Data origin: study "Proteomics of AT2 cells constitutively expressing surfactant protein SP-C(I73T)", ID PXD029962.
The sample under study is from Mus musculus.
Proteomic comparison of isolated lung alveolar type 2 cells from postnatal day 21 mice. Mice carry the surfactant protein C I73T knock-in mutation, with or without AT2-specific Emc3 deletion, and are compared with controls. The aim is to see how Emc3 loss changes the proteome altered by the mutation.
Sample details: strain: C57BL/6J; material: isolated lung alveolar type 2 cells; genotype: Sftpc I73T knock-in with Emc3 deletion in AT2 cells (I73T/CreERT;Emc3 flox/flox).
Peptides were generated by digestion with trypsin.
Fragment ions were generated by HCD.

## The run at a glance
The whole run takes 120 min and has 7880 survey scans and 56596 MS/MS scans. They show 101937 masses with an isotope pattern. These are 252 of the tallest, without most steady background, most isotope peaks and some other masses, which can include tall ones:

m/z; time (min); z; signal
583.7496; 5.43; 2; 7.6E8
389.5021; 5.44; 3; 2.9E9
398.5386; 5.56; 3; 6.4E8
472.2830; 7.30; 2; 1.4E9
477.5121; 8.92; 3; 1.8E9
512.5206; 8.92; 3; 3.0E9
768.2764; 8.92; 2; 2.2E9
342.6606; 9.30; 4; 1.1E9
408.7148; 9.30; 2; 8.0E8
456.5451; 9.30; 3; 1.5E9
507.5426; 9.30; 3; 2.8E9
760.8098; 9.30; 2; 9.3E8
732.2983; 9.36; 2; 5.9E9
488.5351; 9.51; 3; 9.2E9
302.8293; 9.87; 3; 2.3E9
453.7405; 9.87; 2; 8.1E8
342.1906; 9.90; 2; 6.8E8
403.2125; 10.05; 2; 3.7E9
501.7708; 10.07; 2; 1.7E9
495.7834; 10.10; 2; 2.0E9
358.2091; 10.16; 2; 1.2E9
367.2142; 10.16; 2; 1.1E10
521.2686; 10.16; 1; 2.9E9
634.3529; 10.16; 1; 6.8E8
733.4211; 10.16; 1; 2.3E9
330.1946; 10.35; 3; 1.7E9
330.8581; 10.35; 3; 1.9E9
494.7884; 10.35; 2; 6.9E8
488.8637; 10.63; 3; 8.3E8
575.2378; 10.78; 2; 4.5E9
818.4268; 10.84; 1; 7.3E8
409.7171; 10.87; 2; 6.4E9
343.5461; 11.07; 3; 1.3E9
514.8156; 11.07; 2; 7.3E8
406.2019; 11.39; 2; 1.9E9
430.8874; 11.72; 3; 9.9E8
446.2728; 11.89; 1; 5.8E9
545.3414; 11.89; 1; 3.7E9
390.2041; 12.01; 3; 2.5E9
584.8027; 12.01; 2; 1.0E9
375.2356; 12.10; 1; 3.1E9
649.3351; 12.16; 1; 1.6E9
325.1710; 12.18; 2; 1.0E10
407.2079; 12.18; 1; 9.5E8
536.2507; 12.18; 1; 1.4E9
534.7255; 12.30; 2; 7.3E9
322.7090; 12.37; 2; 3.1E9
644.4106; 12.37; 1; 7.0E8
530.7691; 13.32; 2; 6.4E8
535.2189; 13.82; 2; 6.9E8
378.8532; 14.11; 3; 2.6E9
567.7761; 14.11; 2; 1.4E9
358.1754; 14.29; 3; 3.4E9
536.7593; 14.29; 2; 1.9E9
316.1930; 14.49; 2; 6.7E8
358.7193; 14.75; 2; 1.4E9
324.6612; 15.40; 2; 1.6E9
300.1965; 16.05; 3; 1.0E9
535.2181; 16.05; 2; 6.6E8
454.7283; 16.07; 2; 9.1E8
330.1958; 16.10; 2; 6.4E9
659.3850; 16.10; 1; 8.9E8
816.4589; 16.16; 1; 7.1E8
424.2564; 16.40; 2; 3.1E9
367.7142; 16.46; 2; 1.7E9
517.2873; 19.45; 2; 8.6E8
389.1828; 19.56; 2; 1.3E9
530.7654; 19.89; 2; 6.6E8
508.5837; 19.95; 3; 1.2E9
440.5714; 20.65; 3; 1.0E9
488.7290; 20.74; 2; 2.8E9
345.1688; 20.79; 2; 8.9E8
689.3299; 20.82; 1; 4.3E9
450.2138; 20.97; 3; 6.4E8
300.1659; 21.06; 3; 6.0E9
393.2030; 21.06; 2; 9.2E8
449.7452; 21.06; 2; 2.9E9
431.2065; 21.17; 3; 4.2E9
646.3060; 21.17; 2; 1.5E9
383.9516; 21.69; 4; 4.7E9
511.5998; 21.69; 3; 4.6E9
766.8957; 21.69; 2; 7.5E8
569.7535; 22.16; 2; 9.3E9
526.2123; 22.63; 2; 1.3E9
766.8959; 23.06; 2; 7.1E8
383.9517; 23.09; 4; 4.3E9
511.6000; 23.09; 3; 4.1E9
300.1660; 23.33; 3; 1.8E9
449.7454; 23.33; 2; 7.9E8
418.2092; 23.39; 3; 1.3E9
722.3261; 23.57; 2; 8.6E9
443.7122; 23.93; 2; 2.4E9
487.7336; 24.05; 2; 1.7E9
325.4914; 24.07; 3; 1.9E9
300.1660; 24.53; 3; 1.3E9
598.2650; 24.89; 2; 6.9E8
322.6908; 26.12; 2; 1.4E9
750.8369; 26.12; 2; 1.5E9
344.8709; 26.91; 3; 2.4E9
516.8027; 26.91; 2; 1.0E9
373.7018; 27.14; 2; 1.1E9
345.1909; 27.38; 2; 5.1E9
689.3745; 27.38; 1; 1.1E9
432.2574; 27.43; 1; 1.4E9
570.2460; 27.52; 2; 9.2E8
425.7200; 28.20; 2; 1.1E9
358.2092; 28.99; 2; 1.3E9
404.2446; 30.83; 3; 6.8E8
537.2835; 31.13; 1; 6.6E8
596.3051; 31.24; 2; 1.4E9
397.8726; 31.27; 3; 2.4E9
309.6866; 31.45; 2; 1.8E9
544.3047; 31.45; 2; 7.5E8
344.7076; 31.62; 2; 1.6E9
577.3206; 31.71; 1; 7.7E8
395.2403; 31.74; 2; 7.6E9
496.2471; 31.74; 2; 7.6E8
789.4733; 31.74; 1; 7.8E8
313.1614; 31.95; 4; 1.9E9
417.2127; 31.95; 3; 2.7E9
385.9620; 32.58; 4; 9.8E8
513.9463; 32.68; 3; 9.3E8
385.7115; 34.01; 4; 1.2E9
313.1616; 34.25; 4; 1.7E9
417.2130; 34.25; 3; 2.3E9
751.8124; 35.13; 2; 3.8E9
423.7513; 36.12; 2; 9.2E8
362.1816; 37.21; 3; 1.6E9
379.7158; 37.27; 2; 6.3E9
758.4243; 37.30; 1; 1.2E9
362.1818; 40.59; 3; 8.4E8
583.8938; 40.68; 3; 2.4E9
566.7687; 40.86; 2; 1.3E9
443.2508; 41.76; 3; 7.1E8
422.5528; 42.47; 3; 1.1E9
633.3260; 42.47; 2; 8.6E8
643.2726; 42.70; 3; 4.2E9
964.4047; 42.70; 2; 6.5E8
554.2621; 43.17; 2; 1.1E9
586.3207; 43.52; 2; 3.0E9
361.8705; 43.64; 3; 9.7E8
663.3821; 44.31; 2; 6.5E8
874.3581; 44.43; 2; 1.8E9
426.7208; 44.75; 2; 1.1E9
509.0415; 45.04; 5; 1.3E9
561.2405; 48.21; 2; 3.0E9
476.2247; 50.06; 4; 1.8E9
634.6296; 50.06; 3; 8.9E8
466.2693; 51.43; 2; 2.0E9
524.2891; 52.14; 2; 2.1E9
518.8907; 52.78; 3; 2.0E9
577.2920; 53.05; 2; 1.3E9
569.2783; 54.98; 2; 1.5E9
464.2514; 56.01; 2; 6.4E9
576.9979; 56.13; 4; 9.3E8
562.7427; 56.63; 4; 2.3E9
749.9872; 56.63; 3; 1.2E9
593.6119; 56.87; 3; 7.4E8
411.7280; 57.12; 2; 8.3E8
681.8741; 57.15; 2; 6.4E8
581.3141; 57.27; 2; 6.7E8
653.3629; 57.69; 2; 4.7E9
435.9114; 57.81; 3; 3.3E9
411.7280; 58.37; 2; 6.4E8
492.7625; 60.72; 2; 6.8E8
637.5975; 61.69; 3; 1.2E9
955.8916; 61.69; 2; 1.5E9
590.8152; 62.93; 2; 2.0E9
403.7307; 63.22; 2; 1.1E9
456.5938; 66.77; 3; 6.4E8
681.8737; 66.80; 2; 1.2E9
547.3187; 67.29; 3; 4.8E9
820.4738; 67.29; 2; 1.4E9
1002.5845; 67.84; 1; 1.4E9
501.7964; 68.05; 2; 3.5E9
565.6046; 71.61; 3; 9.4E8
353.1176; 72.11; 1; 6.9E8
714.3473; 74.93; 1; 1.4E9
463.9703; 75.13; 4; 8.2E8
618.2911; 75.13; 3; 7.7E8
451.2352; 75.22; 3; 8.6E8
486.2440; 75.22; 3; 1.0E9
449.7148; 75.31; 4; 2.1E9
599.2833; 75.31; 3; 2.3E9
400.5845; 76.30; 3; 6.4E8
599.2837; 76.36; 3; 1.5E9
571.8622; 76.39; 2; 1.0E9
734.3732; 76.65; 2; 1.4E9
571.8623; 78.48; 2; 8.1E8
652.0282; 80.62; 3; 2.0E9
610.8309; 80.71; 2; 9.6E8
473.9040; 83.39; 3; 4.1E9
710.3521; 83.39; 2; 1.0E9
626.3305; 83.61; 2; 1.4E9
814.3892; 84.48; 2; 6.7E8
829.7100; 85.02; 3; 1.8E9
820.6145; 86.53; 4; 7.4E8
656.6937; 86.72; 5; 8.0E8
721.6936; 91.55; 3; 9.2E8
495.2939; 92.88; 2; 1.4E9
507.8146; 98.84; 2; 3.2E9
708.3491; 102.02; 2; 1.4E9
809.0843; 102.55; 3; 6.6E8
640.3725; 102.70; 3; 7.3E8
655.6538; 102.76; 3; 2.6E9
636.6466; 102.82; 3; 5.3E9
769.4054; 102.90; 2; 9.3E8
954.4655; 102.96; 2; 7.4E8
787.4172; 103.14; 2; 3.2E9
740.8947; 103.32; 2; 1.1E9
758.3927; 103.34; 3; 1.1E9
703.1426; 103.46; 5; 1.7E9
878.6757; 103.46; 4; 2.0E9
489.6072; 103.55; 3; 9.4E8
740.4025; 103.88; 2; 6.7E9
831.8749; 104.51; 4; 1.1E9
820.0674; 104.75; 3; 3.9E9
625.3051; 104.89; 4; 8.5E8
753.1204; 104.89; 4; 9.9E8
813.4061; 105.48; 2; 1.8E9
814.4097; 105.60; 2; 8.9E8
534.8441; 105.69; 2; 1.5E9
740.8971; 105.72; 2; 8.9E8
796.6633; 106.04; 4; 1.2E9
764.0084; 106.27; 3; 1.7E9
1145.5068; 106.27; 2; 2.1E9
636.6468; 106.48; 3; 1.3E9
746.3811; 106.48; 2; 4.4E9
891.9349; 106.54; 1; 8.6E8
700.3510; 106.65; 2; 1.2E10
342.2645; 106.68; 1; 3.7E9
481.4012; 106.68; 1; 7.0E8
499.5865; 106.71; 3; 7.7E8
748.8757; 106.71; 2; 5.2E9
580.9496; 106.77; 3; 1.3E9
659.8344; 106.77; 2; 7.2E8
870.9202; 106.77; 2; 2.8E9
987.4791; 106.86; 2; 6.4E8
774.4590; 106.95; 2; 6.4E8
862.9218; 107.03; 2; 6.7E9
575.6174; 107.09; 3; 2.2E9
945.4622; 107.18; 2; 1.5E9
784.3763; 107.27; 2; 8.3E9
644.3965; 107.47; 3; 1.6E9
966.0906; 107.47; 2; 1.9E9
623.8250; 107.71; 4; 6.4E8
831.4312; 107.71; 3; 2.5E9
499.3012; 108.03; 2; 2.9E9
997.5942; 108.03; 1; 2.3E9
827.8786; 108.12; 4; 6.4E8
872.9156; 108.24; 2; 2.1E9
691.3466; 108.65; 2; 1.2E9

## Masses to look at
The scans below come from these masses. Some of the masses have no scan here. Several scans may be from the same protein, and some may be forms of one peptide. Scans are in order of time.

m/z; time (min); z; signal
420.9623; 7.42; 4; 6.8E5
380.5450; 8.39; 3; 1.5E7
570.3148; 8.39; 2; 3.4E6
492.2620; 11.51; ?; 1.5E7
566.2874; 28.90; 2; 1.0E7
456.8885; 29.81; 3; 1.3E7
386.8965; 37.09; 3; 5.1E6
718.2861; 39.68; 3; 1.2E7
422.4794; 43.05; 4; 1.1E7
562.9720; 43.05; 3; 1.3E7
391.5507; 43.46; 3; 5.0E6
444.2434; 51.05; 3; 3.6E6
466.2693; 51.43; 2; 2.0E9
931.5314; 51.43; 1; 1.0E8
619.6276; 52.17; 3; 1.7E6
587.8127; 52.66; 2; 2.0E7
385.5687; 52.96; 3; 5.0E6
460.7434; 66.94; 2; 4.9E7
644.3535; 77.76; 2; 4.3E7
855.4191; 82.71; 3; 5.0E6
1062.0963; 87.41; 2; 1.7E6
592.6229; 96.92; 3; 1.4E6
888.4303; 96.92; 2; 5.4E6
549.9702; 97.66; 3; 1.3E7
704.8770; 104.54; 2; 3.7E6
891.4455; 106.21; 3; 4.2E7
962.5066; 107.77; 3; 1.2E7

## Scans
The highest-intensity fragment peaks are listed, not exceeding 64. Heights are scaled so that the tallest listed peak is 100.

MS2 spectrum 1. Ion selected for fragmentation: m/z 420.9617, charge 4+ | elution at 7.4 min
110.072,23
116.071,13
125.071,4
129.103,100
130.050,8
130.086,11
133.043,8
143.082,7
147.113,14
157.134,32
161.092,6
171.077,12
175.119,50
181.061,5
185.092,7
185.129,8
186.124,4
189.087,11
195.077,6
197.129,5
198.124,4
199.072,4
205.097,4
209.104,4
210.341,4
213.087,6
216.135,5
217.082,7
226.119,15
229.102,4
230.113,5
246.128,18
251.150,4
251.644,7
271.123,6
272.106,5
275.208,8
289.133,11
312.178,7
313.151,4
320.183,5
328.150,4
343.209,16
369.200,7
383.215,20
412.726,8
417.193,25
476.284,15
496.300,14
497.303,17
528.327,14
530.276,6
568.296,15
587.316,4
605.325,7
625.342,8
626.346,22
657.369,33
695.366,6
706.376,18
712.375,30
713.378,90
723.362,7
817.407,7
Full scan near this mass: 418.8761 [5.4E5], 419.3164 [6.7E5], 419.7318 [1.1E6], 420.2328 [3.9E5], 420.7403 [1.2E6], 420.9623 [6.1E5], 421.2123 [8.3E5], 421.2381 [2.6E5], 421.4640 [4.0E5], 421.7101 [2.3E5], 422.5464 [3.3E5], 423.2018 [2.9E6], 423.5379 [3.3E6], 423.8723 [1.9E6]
Top candidate: C[Carbamidomethyl]KQLESTQTESNKK, 0.99
Source protein: Kinesin-1 heavy chain (Kif5b, Q61768)
Fragment matches: 129.103 y1-18 | 417.193 b3 | 706.376 y6 | 476.284 y4 | 147.113 y1 | 289.133 b2 | 130.086 y1-17 | 133.043 a1 | 275.208 y2 | 817.407 y7-17 | 605.325 y5 | 530.276 b4 | 271.123 b2-18 | 272.106 b2-17 | 587.316 y5-18

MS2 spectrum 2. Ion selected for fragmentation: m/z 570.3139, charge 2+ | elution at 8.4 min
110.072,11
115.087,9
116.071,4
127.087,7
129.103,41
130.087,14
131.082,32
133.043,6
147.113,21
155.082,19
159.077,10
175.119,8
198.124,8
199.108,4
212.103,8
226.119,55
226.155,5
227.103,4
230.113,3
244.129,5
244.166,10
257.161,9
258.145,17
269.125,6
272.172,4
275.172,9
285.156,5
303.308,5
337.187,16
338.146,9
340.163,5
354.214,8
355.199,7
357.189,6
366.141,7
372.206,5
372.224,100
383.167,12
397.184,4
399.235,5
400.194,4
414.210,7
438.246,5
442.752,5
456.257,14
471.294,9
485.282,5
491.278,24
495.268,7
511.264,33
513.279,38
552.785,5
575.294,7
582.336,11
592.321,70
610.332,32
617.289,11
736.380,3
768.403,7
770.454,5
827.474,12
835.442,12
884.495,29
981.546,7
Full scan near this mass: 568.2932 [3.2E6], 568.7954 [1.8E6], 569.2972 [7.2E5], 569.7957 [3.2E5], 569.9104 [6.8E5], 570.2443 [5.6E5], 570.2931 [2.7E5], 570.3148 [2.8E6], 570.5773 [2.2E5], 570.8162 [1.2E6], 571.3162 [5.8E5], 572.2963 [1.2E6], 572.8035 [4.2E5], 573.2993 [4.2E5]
Top candidate: SAPGGGNKVPQK, 0.99
Source protein: Nucleophosmin (Npm1, Q61937)
Fragment matches: 372.224 y3 | 226.119 internal-APG | 129.103 y1-18 | 511.264 internal-PGGGNK | 131.082 a2 | 884.495 y9 | 491.278 y10^2+ | 147.113 y1 | 258.145 y2-17 | 130.087 y1-17 | 827.474 y8 | 383.167 internal-PGGGN | 159.077 b2 | 257.161 y2-18 | 275.172 y2 | 471.294 y4 | 212.103 internal-PGG | 354.214 y3-18 | 981.546 y10 | 768.403 b9 | 355.199 y3-17 | 357.189 internal-GGNK | 269.125 internal-PGGG | 442.752 y9^2+ | 770.454 y7 | 399.235 internal-GNKV

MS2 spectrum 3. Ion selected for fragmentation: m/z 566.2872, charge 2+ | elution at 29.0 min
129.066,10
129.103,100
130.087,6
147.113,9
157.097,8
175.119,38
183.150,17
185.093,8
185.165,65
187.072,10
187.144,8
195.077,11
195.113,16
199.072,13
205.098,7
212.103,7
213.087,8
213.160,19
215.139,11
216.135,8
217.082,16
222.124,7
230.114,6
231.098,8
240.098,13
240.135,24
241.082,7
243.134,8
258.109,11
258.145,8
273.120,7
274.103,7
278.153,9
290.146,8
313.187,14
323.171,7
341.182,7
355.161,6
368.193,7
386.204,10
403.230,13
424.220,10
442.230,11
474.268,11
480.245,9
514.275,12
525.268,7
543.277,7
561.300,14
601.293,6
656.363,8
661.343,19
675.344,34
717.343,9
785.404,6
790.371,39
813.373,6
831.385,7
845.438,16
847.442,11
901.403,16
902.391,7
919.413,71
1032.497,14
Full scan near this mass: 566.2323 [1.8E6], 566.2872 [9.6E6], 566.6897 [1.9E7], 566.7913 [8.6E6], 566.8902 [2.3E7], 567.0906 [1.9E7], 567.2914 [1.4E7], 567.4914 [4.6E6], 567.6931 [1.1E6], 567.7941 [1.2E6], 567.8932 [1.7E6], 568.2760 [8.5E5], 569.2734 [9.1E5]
Top candidate: VLEDNSALDR, 0.99
Source protein: Dipeptidyl peptidase 4 (Dpp4, P28843)
Fragment matches: 919.413 y8 | 185.165 a2 | 790.371 y7 | 175.119 y1 | 675.344 y6 | 213.160 b2 | 901.403 y8-18 | 561.300 y5 | 1032.497 y9 | 403.230 y3 | 474.268 y4 | 386.204 y3-17 | 290.146 y2 | 273.120 y2-17 | 902.391 y8-17

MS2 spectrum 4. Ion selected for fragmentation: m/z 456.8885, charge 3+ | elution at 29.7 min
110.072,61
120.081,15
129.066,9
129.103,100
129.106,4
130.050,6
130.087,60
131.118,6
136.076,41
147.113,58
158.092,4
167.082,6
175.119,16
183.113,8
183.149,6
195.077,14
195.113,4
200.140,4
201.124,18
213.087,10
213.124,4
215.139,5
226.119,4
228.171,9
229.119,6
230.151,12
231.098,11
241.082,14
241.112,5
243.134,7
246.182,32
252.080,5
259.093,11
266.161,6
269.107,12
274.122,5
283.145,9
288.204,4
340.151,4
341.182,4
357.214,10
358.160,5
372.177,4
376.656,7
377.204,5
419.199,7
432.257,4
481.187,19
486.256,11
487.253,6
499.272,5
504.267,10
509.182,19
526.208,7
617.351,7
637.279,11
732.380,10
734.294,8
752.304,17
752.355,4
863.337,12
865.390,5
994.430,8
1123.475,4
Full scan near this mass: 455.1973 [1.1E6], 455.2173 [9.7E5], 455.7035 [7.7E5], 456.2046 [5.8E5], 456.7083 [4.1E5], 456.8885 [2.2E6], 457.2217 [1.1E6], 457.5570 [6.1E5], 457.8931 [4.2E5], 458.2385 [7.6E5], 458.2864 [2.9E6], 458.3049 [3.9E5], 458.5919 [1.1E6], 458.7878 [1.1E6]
Top candidate: [Gln->pyro-Glu]-QEMHKDLEEVK, 0.99
Source protein: Apolipoprotein A-I (APOA1, P15497, Bos taurus), a common contaminant
Fragment matches: 129.103 y1-18 | 110.072 Imm-H | 130.087 y1-17 | 147.113 y1 | 246.182 y2 | 481.187 a4 | 509.182 b4 | 201.124 internal-DL-28 | 752.304 b6 | 241.082 b2 | 269.107 internal-MH | 231.098 internal-EE-28 | 259.093 internal-EE | 486.256 y4-18 | 637.279 b5 | 732.380 y6 | 504.267 y4 | 213.087 a2 | 357.214 y3-18 | 228.171 y2-18 | 994.430 b8 | 734.294 b6-18 | 376.656 b6^2+ | 617.351 y5 | 243.134 internal-LE | 266.161 internal-HK | 229.119 internal-DL | 215.139 internal-LE-28 | 358.160 internal-DLE | 865.390 b7 | 499.272 y8^2+ | 241.112 internal-MH-28 | 372.177 internal-LEE | 1123.475 b9 | 340.151 internal-DLE-18

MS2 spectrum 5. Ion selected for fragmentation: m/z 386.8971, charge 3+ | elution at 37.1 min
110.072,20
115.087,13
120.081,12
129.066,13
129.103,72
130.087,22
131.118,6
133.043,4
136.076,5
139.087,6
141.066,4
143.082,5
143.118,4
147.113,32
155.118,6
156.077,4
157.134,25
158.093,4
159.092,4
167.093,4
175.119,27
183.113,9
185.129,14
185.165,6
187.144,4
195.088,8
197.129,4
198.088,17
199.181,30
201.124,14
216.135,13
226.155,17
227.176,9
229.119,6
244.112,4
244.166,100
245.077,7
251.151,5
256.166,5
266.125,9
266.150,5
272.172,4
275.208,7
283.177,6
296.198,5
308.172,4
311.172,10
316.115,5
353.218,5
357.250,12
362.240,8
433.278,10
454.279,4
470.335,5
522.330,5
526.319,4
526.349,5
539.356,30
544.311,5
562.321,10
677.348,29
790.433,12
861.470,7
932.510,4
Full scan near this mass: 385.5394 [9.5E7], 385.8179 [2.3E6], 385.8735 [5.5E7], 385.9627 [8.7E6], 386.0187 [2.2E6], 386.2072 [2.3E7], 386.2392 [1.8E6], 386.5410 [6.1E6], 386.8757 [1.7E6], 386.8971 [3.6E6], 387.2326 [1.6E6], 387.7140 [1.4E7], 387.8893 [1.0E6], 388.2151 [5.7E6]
Top candidate: ILAAIDEASKK, 0.99
Source protein: Apolipoprotein A-I (APOA1, P15497, Bos taurus), a common contaminant
Fragment matches: 129.103 y1-18 | 147.113 y1 | 199.181 a2 | 677.348 y6 | 130.087 y1-17 | 790.433 y7 | 562.321 y5 | 433.278 y4 | 227.176 b2 | 362.240 y3 | 861.470 y8 | 275.208 y2 | 256.166 internal-LAA | 316.115 internal-DEA | 544.311 y5-18 | 932.510 y9

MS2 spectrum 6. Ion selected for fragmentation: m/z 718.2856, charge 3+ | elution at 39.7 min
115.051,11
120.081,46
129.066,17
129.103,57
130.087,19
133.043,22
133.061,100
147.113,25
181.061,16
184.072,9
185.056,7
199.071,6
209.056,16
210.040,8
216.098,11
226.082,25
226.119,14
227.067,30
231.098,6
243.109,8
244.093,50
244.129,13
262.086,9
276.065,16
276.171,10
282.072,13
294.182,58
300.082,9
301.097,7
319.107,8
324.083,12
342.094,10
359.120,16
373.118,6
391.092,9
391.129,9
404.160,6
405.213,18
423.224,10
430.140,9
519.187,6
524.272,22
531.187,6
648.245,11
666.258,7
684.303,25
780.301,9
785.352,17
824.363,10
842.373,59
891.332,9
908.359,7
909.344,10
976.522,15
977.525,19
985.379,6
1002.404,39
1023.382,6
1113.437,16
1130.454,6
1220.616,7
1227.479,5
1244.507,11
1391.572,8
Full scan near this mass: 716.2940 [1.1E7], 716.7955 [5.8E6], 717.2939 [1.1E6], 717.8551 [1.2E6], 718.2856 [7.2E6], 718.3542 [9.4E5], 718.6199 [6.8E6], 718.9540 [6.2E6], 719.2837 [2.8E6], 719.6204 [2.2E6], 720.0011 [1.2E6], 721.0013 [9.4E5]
Top candidate: DQDC[Carbamidomethyl]DKFNQC[Carbamidomethyl]GTC[Carbamidomethyl]TEFK, 0.99
Source protein: Cathepsin Z (Ctsz, Q9WUU7)
Fragment matches: 842.373 y7 | 294.182 y2 | 129.103 y1-18 | 244.093 b2 | 120.081 Imm-F | 1002.404 y8 | 227.067 b2-17 | 684.303 y5 | 147.113 y1 | 226.082 b2-18 | 133.043 Imm-C(cam) | 524.272 y4 | 130.087 y1-17 | 405.213 y3-18 | 785.352 y6 | 359.120 b3 | 276.065 internal-DC[Carbamidomethyl] | 1113.437 y9-17 | 244.129 internal-DK | 1244.507 y10 | 216.098 a2 | 824.363 y7-18 | 909.344 b7 | 423.224 y3 | 342.094 b3-17 | 276.171 y2-18 | 262.086 internal-TC[Carbamidomethyl] | 891.332 b7-18 | 391.129 internal-C[Carbamidomethyl]TE | 391.092 internal-DC[Carbamidomethyl]D | 1391.572 y11 | 319.107 internal-C[Carbamidomethyl]GT | 243.109 internal-NQ | 301.097 internal-C[Carbamidomethyl]GT-18 | 373.118 internal-C[Carbamidomethyl]TE-18 | 1023.382 b8 | 985.379 y8-17 | 519.187 internal-DC[Carbamidomethyl]DK | 231.098 internal-TE | 1130.454 y9 | 404.160 internal-C[Carbamidomethyl]DK | 1227.479 y10-17

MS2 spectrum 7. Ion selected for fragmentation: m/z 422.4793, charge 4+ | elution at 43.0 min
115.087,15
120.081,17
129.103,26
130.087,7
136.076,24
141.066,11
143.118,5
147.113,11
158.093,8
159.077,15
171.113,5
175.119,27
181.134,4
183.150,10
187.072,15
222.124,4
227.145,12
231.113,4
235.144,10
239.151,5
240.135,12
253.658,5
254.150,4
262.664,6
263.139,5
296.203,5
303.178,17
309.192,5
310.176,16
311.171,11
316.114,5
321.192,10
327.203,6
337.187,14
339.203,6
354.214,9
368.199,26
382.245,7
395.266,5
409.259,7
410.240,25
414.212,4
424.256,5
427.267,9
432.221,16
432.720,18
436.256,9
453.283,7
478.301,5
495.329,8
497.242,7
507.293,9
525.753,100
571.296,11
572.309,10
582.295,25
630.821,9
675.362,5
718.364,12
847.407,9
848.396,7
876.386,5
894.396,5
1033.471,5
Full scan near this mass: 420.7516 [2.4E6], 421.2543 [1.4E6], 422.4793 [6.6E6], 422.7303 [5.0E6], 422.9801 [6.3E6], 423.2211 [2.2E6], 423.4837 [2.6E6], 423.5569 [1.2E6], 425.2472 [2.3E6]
Top candidate: QKVAPLGEEFREGAR, 0.99
Source protein: Apolipoprotein A-I (APOA1, P15497, Bos taurus), a common contaminant
Fragment matches: 525.753 y9^2+ | 175.119 y1 | 368.199 y6^2+ | 410.240 b4-17 | 582.295 y10^2+ | 432.720 y7^2+ | 303.178 y3 | 120.081 Imm-F | 432.221 y4 | 187.072 internal-GE | 159.077 internal-GE-28 | 240.135 b2-17 | 718.364 y6-17 | 571.296 y5-17 | 847.407 y7-17 | 427.267 b4 | 507.293 b5-17 | 630.821 y11^2+ | 158.093 y1-17 | 409.259 b4-18 | 497.242 y8^2+ | 262.664 b5^2+ | 339.203 b3-17 | 316.114 internal-GEE | 143.118 internal-VA-28 | 239.151 b2-18 | 1033.471 y9-17 | 253.658 b5-18^2+ | 171.113 internal-VA | 254.150 b5-17^2+ | 414.212 y4-18

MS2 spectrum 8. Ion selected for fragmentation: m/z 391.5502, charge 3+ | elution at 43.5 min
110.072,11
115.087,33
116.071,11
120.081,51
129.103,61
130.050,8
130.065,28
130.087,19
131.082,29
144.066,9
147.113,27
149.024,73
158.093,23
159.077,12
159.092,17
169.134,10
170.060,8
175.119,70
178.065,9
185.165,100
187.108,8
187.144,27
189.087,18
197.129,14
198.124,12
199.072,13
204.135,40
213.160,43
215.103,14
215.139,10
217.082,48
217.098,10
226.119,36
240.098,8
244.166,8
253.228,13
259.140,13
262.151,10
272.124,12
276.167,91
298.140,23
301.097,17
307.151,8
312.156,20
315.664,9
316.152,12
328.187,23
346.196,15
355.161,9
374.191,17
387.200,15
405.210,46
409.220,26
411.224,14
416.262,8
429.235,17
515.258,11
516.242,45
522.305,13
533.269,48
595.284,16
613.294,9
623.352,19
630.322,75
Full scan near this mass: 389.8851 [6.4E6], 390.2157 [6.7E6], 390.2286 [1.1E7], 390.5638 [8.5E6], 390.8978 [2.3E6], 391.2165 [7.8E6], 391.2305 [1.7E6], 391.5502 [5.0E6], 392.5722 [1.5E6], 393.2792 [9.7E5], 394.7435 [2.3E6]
Top candidate: LVDTLPQETR selected as M+1, 0.99
Source protein: Uteroglobin (Scgb1a1, Q06318)
Fragment matches: 185.165 a2 | 276.167 y2 | 630.322 y5 | 175.119 y1 | 533.269 y4 | 217.082 internal-DT | 405.210 y3 | 516.242 y4-17 | 213.160 b2 | 226.119 internal-PQ | 187.144 internal-TL-28 | 158.093 y1-17 | 328.187 b3 | 298.140 internal-VDT-18 | 189.087 internal-DT-28 | 429.235 b4 | 387.200 y3-18 | 197.129 internal-TL-18 | 215.103 internal-VD | 411.224 b4-18 | 199.072 internal-DT-18 | 259.140 y2-17 | 316.152 internal-VDT | 198.124 internal-PQ-28 | 515.258 y4-18 | 215.139 internal-TL | 355.161 internal-PQE | 315.664 y5^2+ | 613.294 y5-17 | 187.108 internal-VD-28 | 307.151 y5-17^2+

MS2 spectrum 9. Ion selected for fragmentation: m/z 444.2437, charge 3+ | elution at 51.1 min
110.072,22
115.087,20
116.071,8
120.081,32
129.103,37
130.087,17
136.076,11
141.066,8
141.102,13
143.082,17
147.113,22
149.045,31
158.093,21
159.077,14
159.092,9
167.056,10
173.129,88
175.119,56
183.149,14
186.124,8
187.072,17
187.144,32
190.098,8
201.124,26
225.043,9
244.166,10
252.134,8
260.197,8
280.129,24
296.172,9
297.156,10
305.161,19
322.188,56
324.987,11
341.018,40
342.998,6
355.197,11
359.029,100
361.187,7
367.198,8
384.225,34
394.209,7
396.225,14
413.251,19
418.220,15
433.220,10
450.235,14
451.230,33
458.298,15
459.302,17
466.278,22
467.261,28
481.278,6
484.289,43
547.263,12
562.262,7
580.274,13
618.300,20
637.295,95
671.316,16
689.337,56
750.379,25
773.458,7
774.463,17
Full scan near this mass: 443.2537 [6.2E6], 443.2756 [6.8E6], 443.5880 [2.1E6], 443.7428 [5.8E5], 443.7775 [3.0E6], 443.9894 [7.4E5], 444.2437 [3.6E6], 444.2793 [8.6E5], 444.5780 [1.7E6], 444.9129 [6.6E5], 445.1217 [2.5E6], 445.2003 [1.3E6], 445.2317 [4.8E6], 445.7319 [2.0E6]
Top candidate: [Carbamidomethyl]-QKVAPLGEEFR, 0.55 or QK[Carbamidomethyl]VAPLGEEFR, 0.20 or none of these, 0.25
Localization is not certain.
Source protein: Apolipoprotein A-I (APOA1, P15497, Bos taurus), a common contaminant, if the peptide is right
Fragment matches, assuming the first: 637.295 y5 | 175.119 y1 | 322.188 y2 | 484.289 b4 | 451.230 y3 | 120.081 Imm-F | 467.261 b4-17 | 750.379 y6 | 466.278 b4-18 | 158.093 a1 | 305.161 y2-17 | 413.251 b3 | 396.225 b3-17 | 580.274 y4 | 297.156 b2-17 | 433.220 y3-18 | 296.172 b2-18 | 562.262 y4-18

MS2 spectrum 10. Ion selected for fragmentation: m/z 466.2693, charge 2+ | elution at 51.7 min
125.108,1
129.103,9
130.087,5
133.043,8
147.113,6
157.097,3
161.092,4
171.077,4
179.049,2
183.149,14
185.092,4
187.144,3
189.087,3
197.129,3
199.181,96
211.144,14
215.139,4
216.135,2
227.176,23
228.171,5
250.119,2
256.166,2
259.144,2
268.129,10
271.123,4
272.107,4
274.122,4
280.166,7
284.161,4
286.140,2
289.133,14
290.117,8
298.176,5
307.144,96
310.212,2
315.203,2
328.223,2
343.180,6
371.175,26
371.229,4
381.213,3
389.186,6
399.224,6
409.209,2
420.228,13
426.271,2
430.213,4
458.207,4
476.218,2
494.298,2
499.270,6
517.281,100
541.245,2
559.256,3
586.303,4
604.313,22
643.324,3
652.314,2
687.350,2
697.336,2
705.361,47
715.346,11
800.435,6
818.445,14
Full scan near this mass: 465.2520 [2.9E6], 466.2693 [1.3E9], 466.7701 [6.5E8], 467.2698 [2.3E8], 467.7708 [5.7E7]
Top candidate: ILTSPLC[Carbamidomethyl]K, 0.99
Source protein: Uteroglobin (Scgb1a1, Q06318)
Fragment matches: 517.281 y4 | 307.144 y2 | 199.181 a2 | 705.361 y6 | 371.175 internal-PLC[Carbamidomethyl] | 227.176 b2 | 604.313 y5 | 183.149 internal-PL-28 | 289.133 y2-18 | 818.445 y7 | 211.144 internal-PL | 420.228 y3 | 268.129 internal-TSP-18 | 129.103 y1-18 | 133.043 Imm-C(cam) | 290.117 y2-17 | 280.166 internal-SPL-18 | 499.270 y4-18 | 147.113 y1 | 399.224 internal-LTSP | 800.435 y7-18 | 130.087 y1-17 | 298.176 internal-SPL | 171.077 internal-TS-18 | 185.092 internal-SP | 274.122 internal-LC[Carbamidomethyl] | 215.139 internal-LT | 586.303 y5-18 | 458.207 internal-SPLC[Carbamidomethyl] | 161.092 internal-TS-28 | 189.087 internal-TS | 157.097 internal-SP-28 | 187.144 internal-LT-28 | 197.129 internal-LT-18 | 259.144 y4^2+ | 310.212 b3-18 | 687.350 y6-18 | 494.298 b5-18 | 286.140 internal-TSP | 328.223 b3

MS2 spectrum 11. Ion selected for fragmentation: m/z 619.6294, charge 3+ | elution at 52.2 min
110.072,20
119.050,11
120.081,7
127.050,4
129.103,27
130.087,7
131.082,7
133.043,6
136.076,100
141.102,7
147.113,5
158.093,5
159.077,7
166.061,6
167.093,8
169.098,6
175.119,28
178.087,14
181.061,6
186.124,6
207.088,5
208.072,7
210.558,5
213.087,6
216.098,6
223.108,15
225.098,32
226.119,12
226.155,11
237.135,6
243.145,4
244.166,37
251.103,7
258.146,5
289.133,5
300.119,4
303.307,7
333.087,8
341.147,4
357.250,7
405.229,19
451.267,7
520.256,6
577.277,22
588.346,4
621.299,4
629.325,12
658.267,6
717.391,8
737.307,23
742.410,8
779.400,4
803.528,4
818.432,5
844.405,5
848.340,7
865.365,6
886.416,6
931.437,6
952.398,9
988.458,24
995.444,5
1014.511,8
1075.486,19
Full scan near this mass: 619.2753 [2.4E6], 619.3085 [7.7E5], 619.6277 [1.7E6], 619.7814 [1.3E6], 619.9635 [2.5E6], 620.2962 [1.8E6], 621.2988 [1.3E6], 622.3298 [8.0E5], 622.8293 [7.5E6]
Top candidate: [Carbamidomethyl]-TGDGKILYSQC[Carbamidomethyl]GDVMR, 0.75 or TGDGK[Carbamidomethyl]ILYSQC[Carbamidomethyl]GDVMR, 0.15 or none of these, 0.10
Localization is not certain.
Source protein: Myosin light polypeptide 6 (Myl6, Q60605)
Fragment matches, assuming the first: 136.076 Imm-Y | 175.119 y1 | 737.307 y6 | 577.277 y5 | 405.229 y3 | 629.325 b6 | 952.398 y8 | 742.410 b7 | 333.087 internal-C[Carbamidomethyl]GD | 131.082 a1 | 848.340 y7-17 | 159.077 b1 | 865.365 y7 | 216.098 b2 | 133.043 Imm-C(cam) | 520.256 y4 | 158.093 y1-17 | 289.133 y2-17

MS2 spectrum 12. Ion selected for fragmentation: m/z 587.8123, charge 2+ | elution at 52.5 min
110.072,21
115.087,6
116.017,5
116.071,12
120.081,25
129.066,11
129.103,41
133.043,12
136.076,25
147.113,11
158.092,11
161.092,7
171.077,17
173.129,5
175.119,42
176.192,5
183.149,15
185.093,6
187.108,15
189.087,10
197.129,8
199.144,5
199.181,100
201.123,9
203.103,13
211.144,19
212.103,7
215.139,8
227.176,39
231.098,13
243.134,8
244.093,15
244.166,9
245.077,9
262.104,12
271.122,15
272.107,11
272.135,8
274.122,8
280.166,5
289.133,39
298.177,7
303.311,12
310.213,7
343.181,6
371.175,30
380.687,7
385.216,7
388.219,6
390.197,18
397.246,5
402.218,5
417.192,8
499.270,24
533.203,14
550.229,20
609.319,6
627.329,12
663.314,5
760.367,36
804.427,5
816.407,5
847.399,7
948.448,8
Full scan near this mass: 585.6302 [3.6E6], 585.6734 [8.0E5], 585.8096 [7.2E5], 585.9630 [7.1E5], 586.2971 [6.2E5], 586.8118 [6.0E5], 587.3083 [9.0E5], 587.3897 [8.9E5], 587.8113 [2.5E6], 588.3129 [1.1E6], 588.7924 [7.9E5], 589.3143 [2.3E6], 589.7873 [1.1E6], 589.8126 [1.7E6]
Against scan 10, this peptide measures about 243.09 Da heavier. Shared peaks include scan 10's b2. Shifted by that mass, divided by the ion's charge: that scan's y1 to 390.197 (y3 here), y2 to 550.229 (y4 here), y3 to 663.314 (y5 here), y4 to 760.367 (y6 here), y4^2+ to 380.687 (y6^2+ here).
Top candidate: ILTSPLC[Carbamidomethyl]KQD, 0.99
Source protein: Uteroglobin (Scgb1a1, Q06318)
Fragment matches: 199.181 a2 | 227.176 b2 | 760.367 y6 | 371.175 internal-PLC[Carbamidomethyl] | 499.270 internal-PLC[Carbamidomethyl]K | 550.229 y4 | 390.197 y3 | 244.093 y2-18 | 533.203 y4-17 | 262.104 y2 | 133.043 Imm-C(cam) | 627.329 internal-PLC[Carbamidomethyl]KQ | 245.077 y2-17 | 948.448 y8 | 417.192 internal-C[Carbamidomethyl]KQ | 298.177 internal-SPL | 847.399 y7 | 380.687 y6^2+ | 310.213 b3-18 | 402.218 internal-LC[Carbamidomethyl]K | 397.246 b4-18 | 663.314 y5 | 280.166 internal-SPL-18

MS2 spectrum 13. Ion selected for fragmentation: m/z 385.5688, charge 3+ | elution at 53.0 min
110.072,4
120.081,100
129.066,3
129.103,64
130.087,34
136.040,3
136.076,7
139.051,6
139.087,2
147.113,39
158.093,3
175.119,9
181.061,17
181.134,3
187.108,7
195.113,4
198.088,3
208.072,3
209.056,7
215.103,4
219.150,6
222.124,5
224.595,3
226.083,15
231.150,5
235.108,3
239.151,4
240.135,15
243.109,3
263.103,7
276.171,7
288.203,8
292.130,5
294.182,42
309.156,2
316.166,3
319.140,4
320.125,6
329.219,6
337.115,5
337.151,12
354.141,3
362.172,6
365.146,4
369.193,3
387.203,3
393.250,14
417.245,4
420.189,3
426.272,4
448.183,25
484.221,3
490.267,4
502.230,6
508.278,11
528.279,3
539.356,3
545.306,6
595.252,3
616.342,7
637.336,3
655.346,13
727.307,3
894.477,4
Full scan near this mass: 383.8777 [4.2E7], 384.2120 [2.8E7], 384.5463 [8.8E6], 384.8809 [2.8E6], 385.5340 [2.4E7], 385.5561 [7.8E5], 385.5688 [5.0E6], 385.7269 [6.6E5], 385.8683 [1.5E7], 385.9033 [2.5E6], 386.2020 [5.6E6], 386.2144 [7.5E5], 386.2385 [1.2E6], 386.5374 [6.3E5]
Top candidate: KLSPLAQELR, 0.90
Source protein: Apolipoprotein A-I (APOA1, P15497, Bos taurus), a common contaminant
Fragment matches: 175.119 y1 | 288.203 y2 | 616.342 y5 | 545.306 y4 | 329.219 b3 | 417.245 y3 | 426.272 b4 | 528.279 y4-17 | 539.356 b5 | 158.093 y1-17

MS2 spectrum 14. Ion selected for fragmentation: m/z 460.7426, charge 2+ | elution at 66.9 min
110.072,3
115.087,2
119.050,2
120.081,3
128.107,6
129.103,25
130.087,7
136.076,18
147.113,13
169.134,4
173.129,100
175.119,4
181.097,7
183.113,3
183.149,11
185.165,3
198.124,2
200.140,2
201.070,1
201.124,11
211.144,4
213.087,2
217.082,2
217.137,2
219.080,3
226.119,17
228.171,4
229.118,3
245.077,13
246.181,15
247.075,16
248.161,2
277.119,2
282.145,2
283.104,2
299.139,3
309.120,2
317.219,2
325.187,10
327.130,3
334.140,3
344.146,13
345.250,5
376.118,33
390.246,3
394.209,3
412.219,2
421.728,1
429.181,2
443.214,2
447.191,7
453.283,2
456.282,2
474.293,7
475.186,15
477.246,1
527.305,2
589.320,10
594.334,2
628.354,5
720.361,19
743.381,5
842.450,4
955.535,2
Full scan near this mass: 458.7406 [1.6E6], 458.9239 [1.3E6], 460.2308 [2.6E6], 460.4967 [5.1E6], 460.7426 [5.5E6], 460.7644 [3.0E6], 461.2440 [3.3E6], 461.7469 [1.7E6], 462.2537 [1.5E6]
Top candidate: SLMDEVVK, 0.99
Source protein: Phosphoglycerate kinase 1 (Pgk1, P09411)
Fragment matches: 173.129 a2 | 376.118 internal-MDE | 129.103 y1-18 | 720.361 y6 | 247.075 internal-MD | 246.181 y2 | 475.186 internal-MDEV | 245.077 internal-DE | 344.146 internal-DEV | 147.113 y1 | 201.124 b2 | 589.320 y5 | 447.191 b4 | 130.087 y1-17 | 474.293 y4 | 345.250 y3 | 228.171 y2-18 | 229.118 internal-EV | 183.113 b2-18 | 219.080 internal-MD-28 | 217.082 internal-DE-28 | 456.282 y4-18 | 443.214 internal-DEVV | 429.181 b4-18

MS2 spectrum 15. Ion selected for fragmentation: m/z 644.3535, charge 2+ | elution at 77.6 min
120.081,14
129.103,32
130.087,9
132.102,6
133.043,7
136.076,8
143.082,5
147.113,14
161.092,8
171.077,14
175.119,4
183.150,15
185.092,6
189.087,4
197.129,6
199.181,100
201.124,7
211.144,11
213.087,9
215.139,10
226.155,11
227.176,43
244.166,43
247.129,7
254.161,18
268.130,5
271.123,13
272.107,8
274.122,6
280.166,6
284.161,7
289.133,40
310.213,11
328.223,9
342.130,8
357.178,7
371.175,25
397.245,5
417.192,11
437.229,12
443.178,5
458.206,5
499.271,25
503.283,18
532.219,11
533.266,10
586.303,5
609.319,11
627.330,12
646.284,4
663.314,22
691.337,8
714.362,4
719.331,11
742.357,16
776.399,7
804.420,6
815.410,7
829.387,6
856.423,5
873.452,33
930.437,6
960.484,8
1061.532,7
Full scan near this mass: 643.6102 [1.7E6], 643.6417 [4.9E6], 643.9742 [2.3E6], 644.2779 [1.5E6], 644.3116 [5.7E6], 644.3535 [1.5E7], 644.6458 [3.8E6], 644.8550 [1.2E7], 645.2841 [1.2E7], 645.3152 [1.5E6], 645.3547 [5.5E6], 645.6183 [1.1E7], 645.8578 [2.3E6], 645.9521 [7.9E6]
Against scan 12, this peptide measures about 113.08 Da heavier. Recurring here: that scan's b2. Moved by the same mass, divided by the ion's charge: scan 12's y3 to 503.283 (y4 here), y4 to 663.314 (y5 here), y5 to 776.399 (y6 here), y6 to 873.452 (y7 here), y6^2+ to 437.229 (y7^2+ here).
Top candidate: ILTSPLC[Carbamidomethyl]KQDL, 0.99
Source protein: Uteroglobin (Scgb1a1, Q06318)
Fragment matches: 199.181 a2 | 227.176 b2 | 873.452 y7 | 499.271 internal-PLC[Carbamidomethyl]K | 371.175 internal-PLC[Carbamidomethyl] | 663.314 y5 | 503.283 y4 | 742.357 internal-PLC[Carbamidomethyl]KQD | 437.229 y7^2+ | 627.330 internal-PLC[Carbamidomethyl]KQ | 310.213 b3-18 | 417.192 internal-C[Carbamidomethyl]KQ | 532.219 internal-C[Carbamidomethyl]KQD | 328.223 b3 | 960.484 y8 | 776.399 y6 | 357.178 y3-18 | 1061.532 y9 | 133.043 Imm-C(cam) | 247.129 y2 | 132.102 y1 | 458.206 internal-SPLC[Carbamidomethyl] | 856.423 y7-17 | 397.245 b4-18 | 646.284 y5-17

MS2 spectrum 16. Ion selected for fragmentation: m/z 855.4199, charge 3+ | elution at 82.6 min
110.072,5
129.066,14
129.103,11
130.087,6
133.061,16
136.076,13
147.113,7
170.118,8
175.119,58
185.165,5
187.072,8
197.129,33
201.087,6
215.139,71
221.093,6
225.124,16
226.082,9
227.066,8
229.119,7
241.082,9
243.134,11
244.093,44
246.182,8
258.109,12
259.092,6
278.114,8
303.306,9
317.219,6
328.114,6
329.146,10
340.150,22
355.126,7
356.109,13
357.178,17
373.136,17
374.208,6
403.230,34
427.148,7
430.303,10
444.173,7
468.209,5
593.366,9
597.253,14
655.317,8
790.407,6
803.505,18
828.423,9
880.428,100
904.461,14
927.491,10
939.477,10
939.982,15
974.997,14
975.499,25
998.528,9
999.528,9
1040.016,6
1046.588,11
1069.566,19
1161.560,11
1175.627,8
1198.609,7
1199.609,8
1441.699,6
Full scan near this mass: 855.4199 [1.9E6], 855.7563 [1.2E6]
Top candidate: EIDQEAAVEVSQ[Deamidated]LRDPQHDLDR, 0.80 or none of these, 0.20
Source protein: Cytochrome b-c1 complex subunit Rieske, mitochondrial (Uqcrfs1, Q9CR68), if the peptide is right
Fragment matches: 880.428 y7 | 215.139 a2 | 175.119 y1 | 244.093 internal-DQ | 403.230 y3 | 975.499 y17^2+ | 340.150 b3-18 | 357.178 internal-IDQ | 373.136 internal-DQE | 225.124 b2-18 | 939.982 y16^2+ | 904.461 y15^2+ | 597.253 b5-18 | 258.109 internal-QE | 1161.560 y20^2+ | 243.134 b2 | 329.146 internal-QEA | 655.317 y5 | 444.173 internal-DQEA | 229.119 internal-ID | 355.126 internal-DQE-18 | 790.407 y13^2+ | 201.087 internal-EA | 1040.016 y18^2+ | 110.072 Imm-H | 468.209 b4-18

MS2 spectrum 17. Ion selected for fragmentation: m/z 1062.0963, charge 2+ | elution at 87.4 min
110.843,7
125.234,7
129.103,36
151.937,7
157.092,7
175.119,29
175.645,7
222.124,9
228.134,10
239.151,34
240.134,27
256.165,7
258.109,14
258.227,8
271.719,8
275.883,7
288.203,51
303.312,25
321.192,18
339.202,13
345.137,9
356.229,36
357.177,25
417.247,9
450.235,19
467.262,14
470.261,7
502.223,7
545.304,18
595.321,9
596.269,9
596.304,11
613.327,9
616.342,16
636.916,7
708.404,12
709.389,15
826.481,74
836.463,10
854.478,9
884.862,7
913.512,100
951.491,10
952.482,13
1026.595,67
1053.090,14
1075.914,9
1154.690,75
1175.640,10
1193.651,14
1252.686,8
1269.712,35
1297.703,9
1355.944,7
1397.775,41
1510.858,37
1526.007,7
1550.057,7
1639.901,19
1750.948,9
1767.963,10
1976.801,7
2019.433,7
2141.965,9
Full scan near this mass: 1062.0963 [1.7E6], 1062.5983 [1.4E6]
Relative to scan 13, the neutral mass is about 968.49 Da heavier. The peaks in common include that scan's y1, y2, y3, y4 and y5. Shifted by that mass: that scan's b3 to 1297.703 (b11 here).
Top candidate: QKVQELQDKLSPLAQELR, 0.99
Source protein: Apolipoprotein A-I (APOA1, P15497, Bos taurus), a common contaminant
Fragment matches: 913.512 y8 | 1154.690 y10 | 826.481 y7 | 1026.595 y9 | 288.203 y2 | 1397.775 y12 | 1510.858 y13 | 356.229 b3 | 1269.712 y11 | 239.151 b2-18 | 175.119 y1 | 240.134 b2-17 | 357.177 internal-VQE | 1639.901 y14 | 545.304 y4 | 616.342 y5 | 709.389 b6-17 | 1193.651 b10-17 | 1053.090 p-18^2+ | 467.262 b4-17 | 258.109 internal-QE | 339.202 b3-17 | 952.482 b8-17 | 708.404 b6-18 | 596.304 b5-17 | 228.134 internal-VQ | 836.463 b7-18 | 951.491 b8-18 | 1767.963 y15 | 1750.948 y15-17 | 417.247 y3 | 613.327 b5 | 595.321 b5-18 | 1297.703 b11 | 854.478 b7 | 1252.686 y11-17 | 470.261 internal-VQEL

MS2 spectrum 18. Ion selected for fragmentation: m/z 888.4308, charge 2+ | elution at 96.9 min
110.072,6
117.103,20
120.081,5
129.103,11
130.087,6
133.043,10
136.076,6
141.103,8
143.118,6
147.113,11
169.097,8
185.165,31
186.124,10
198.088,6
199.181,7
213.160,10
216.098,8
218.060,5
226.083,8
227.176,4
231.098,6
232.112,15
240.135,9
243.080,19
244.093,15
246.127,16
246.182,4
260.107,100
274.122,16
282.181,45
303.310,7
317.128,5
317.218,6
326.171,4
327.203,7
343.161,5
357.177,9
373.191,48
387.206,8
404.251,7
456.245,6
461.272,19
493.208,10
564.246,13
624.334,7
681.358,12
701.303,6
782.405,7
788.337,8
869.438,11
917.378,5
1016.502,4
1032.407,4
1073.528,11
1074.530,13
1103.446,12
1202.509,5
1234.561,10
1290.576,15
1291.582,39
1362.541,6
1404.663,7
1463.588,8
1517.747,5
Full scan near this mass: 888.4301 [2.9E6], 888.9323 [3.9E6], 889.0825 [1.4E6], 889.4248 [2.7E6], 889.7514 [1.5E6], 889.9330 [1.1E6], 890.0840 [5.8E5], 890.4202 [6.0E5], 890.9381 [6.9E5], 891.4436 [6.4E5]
Top candidate: VC[Carbamidomethyl]LIGC[Carbamidomethyl]GFSTGYGSAVK, 0.99
Source protein: Alcohol dehydrogenase 1 (Adh1, P00329)
Fragment matches: 260.107 b2 | 373.191 b3 | 461.272 y5 | 1290.576 y13 | 232.112 a2 | 1074.530 y11 13C | 681.358 y7 | 869.438 y9 | 1073.528 y11 | 147.113 y1 | 129.103 y1-18 | 133.043 Imm-C(cam) | 216.098 internal-GSA | 387.206 internal-C[Carbamidomethyl]LI | 782.405 y8 | 624.334 y6 | 404.251 y4 | 198.088 internal-GSA-18 | 130.087 y1-17 | 136.076 Imm-Y | 317.218 y3 | 120.081 Imm-F | 246.182 y2 | 1016.502 y10

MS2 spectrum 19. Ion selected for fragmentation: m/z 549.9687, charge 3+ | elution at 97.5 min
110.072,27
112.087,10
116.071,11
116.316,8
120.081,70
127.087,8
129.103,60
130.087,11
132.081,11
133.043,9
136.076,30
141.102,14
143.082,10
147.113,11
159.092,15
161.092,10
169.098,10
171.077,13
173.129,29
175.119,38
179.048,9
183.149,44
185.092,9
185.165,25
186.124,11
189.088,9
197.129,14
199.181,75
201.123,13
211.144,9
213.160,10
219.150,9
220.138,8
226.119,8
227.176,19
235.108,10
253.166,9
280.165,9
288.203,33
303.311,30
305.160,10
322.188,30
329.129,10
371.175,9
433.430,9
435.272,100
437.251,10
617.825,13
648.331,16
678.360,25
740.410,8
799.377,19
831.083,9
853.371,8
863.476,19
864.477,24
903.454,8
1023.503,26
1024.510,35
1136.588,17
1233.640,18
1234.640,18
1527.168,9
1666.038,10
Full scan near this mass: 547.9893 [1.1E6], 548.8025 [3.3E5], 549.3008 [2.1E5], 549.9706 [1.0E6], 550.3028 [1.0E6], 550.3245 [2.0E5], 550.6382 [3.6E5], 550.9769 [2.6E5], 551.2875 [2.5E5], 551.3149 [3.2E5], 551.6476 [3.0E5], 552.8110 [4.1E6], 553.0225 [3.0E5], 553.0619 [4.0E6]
Against scan 15, this peptide measures about 360.19 Da heavier. The peaks in common include that scan's b2. Shifted by that mass: scan 15's y4 to 863.476 (y6 here), y5 to 1023.503 (y7 here), y6 to 1136.588 (y8 here), y7 to 1233.640 (y9 here).
Top candidate: ILTSPLC[Carbamidomethyl]K[Carbamidomethyl]QDLRF, 0.75 or none of these, 0.25
Source protein: Uteroglobin (Scgb1a1, Q06318), if the peptide is right
Fragment matches: 435.272 y3 | 199.181 a2 | 120.081 Imm-F | 322.188 y2 | 1023.503 y7 | 678.360 y5 | 863.476 y6 | 227.176 b2 | 799.377 internal-PLC[Carbamidomethyl]K[Carbamidomethyl]QD | 1234.640 y9 13C | 1233.640 y9 | 1136.588 y8 | 305.160 y2-17 | 112.087 Imm-R-17 | 371.175 internal-PLC[Carbamidomethyl] | 133.043 Imm-C(cam)

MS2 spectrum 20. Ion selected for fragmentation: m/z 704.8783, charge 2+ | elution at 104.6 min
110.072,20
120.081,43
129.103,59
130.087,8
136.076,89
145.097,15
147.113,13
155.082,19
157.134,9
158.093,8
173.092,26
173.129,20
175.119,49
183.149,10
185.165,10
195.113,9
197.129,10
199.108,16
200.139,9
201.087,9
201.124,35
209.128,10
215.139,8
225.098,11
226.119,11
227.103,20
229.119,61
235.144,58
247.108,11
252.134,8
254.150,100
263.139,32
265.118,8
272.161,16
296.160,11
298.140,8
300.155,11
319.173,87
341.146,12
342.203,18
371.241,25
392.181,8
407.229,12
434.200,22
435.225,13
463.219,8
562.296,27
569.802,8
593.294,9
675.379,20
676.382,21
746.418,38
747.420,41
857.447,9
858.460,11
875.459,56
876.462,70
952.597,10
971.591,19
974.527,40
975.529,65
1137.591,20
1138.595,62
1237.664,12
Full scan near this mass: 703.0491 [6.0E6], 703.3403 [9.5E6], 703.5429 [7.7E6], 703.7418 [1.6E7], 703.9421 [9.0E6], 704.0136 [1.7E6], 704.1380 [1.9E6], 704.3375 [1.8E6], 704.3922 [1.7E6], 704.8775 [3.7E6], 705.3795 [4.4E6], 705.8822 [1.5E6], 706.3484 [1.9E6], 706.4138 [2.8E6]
Top candidate: ATVYVEAIKDSGR, 0.99
Source protein: Apolipoprotein A-I (APOA1, P15497, Bos taurus), a common contaminant
Fragment matches: 254.150 b3-18 | 136.076 Imm-Y | 319.173 y3 | 229.119 internal-VE | 235.144 internal-VY-28 | 875.459 y8 | 175.119 y1 | 974.527 y9 | 746.418 y7 | 201.124 internal-TV | 263.139 internal-VY | 562.296 y5 | 173.092 b2 | 434.200 y4 | 1137.591 y10 | 675.379 y6 | 173.129 internal-TV-28 | 155.082 b2-18 | 272.161 b3 | 145.097 a2 | 435.225 b4 | 407.229 a4 | 300.155 internal-VEA | 201.087 internal-EA | 857.447 y8-18 | 392.181 internal-YVE | 158.093 y1-17 | 463.219 internal-YVEA

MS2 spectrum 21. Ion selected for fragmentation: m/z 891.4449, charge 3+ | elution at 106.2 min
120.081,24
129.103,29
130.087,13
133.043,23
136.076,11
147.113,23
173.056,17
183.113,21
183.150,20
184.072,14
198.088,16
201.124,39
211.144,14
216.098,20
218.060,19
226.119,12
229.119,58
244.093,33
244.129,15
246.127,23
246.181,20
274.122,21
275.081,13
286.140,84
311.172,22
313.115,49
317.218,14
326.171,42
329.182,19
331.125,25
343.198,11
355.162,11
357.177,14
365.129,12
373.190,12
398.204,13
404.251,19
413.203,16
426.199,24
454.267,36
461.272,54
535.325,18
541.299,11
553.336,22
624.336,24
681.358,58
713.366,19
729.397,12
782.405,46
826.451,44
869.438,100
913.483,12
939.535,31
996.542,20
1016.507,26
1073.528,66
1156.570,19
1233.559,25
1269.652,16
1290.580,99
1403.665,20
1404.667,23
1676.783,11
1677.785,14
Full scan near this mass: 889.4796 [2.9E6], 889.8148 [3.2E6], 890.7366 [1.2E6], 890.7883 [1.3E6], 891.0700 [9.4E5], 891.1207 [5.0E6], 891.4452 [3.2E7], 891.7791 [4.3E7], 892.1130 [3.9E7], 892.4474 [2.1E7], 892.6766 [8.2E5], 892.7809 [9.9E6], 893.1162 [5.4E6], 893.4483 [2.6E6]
Against scan 18, the neutral mass is about 896.47 Da heavier. Shared peaks include that scan's y5, y6, y7, y8, y9, y10, y11 and y13. Moved by the same mass: that scan's b2 to 1156.570 (b11 here), b3 to 1269.652 (b12 here).
Top candidate: IDGASPLDKVC[Carbamidomethyl]LIGC[Carbamidomethyl]GFSTGYGSAVK, 0.99
Source protein: Alcohol dehydrogenase 1 (Adh1, P00329)
Fragment matches: 869.438 y9 | 1290.580 y13 | 286.140 b3 | 1073.528 y11 | 229.119 b2 | 681.358 y7 | 461.272 y5 | 782.405 y8 | 326.171 internal-PLD | 201.124 a2 | 454.267 internal-PLDK | 244.093 internal-DGA | 129.103 y1-18 | 1016.507 y10 | 331.125 internal-DGAS | 1233.559 y12 | 624.336 y6 | 426.199 b5-18 | 120.081 Imm-F | 1404.667 y14 13C | 133.043 Imm-C(cam) | 246.127 internal-C[Carbamidomethyl]L-28 | 147.113 y1 | 553.336 internal-PLDKV | 274.122 internal-C[Carbamidomethyl]L | 246.181 y2 | 996.542 b10 | 216.098 internal-GAS | 183.150 internal-PL-28 | 1403.665 y14 | 713.366 internal-PLDKVC[Carbamidomethyl] | 404.251 y4 | 1156.570 b11 | 218.060 internal-GC[Carbamidomethyl] | 329.182 a4 | 173.056 internal-DG | 413.203 internal-SPLD | 1269.652 b12 | 198.088 internal-GAS-18 | 244.129 internal-DK | 357.177 b4 | 211.144 internal-PL | 317.218 y3 | 1677.785 y16 13C | 130.087 y1-17 | 275.081 internal-GC[Carbamidomethyl]G | 365.129 internal-C[Carbamidomethyl]GF | 373.190 internal-VC[Carbamidomethyl]L | 136.076 Imm-Y | 1676.783 y16 | 343.198 internal-DKV

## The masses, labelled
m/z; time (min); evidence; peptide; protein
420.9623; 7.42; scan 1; C[Carbamidomethyl]KQLESTQTESNKK; Kif5b
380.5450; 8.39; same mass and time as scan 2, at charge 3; SAPGGGNKVPQK; Npm1
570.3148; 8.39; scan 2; SAPGGGNKVPQK; Npm1
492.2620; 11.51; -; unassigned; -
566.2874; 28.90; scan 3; VLEDNSALDR; Dpp4
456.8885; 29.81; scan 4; [Gln->pyro-Glu]-QEMHKDLEEVK; APOA1 of Bos taurus, a contaminant
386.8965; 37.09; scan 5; ILAAIDEASKK; APOA1 of Bos taurus, a contaminant
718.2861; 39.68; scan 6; DQDC[Carbamidomethyl]DKFNQC[Carbamidomethyl]GTC[Carbamidomethyl]TEFK; Ctsz
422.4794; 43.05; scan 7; QKVAPLGEEFREGAR; APOA1 of Bos taurus, a contaminant
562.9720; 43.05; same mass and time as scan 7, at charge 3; QKVAPLGEEFREGAR; APOA1 of Bos taurus, a contaminant
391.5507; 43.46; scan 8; LVDTLPQETR selected as M+1; Scgb1a1
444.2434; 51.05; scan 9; [Carbamidomethyl]-QKVAPLGEEFR (uncertain); APOA1 of Bos taurus, a contaminant, if the peptide is right
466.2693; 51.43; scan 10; ILTSPLC[Carbamidomethyl]K; Scgb1a1
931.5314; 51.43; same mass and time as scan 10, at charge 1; ILTSPLC[Carbamidomethyl]K; Scgb1a1
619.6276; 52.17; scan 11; [Carbamidomethyl]-TGDGKILYSQC[Carbamidomethyl]GDVMR (site uncertain); Myl6
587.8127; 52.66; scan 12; ILTSPLC[Carbamidomethyl]KQD; Scgb1a1
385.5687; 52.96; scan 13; KLSPLAQELR; APOA1 of Bos taurus, a contaminant
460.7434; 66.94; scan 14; SLMDEVVK; Pgk1
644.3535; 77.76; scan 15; ILTSPLC[Carbamidomethyl]KQDL; Scgb1a1
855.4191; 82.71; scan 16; EIDQEAAVEVSQ[Deamidated]LRDPQHDLDR (uncertain); Uqcrfs1, if the peptide is right
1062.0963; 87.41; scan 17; QKVQELQDKLSPLAQELR; APOA1 of Bos taurus, a contaminant
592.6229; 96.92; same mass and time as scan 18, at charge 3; VC[Carbamidomethyl]LIGC[Carbamidomethyl]GFSTGYGSAVK; Adh1
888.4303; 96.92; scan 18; VC[Carbamidomethyl]LIGC[Carbamidomethyl]GFSTGYGSAVK; Adh1
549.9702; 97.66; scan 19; ILTSPLC[Carbamidomethyl]K[Carbamidomethyl]QDLRF (uncertain); Scgb1a1, if the peptide is right
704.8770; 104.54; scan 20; ATVYVEAIKDSGR; APOA1 of Bos taurus, a contaminant
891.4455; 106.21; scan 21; IDGASPLDKVC[Carbamidomethyl]LIGC[Carbamidomethyl]GFSTGYGSAVK; Adh1
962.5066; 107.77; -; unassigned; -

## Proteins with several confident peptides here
- Scans 4, 5, 7, 13, 17 and 20: 6 peptides of Apolipoprotein A-I (APOA1, P15497, Bos taurus), a common contaminant. These scans cover residues 38-50, 107-117, 140-172 and 251-261 of its 265 residues. Scan 9 may belong here too.
- Scans 8, 10, 12 and 15: 4 peptides of Uteroglobin (Scgb1a1, Q06318). These scans cover residues 65-74 and 84-94 of its 96 residues. Scan 19 may belong here too.
- Scans 18 and 21: 2 peptides of Alcohol dehydrogenase 1 (Adh1, P00329). These scans cover residues 161-186 of its 375 residues.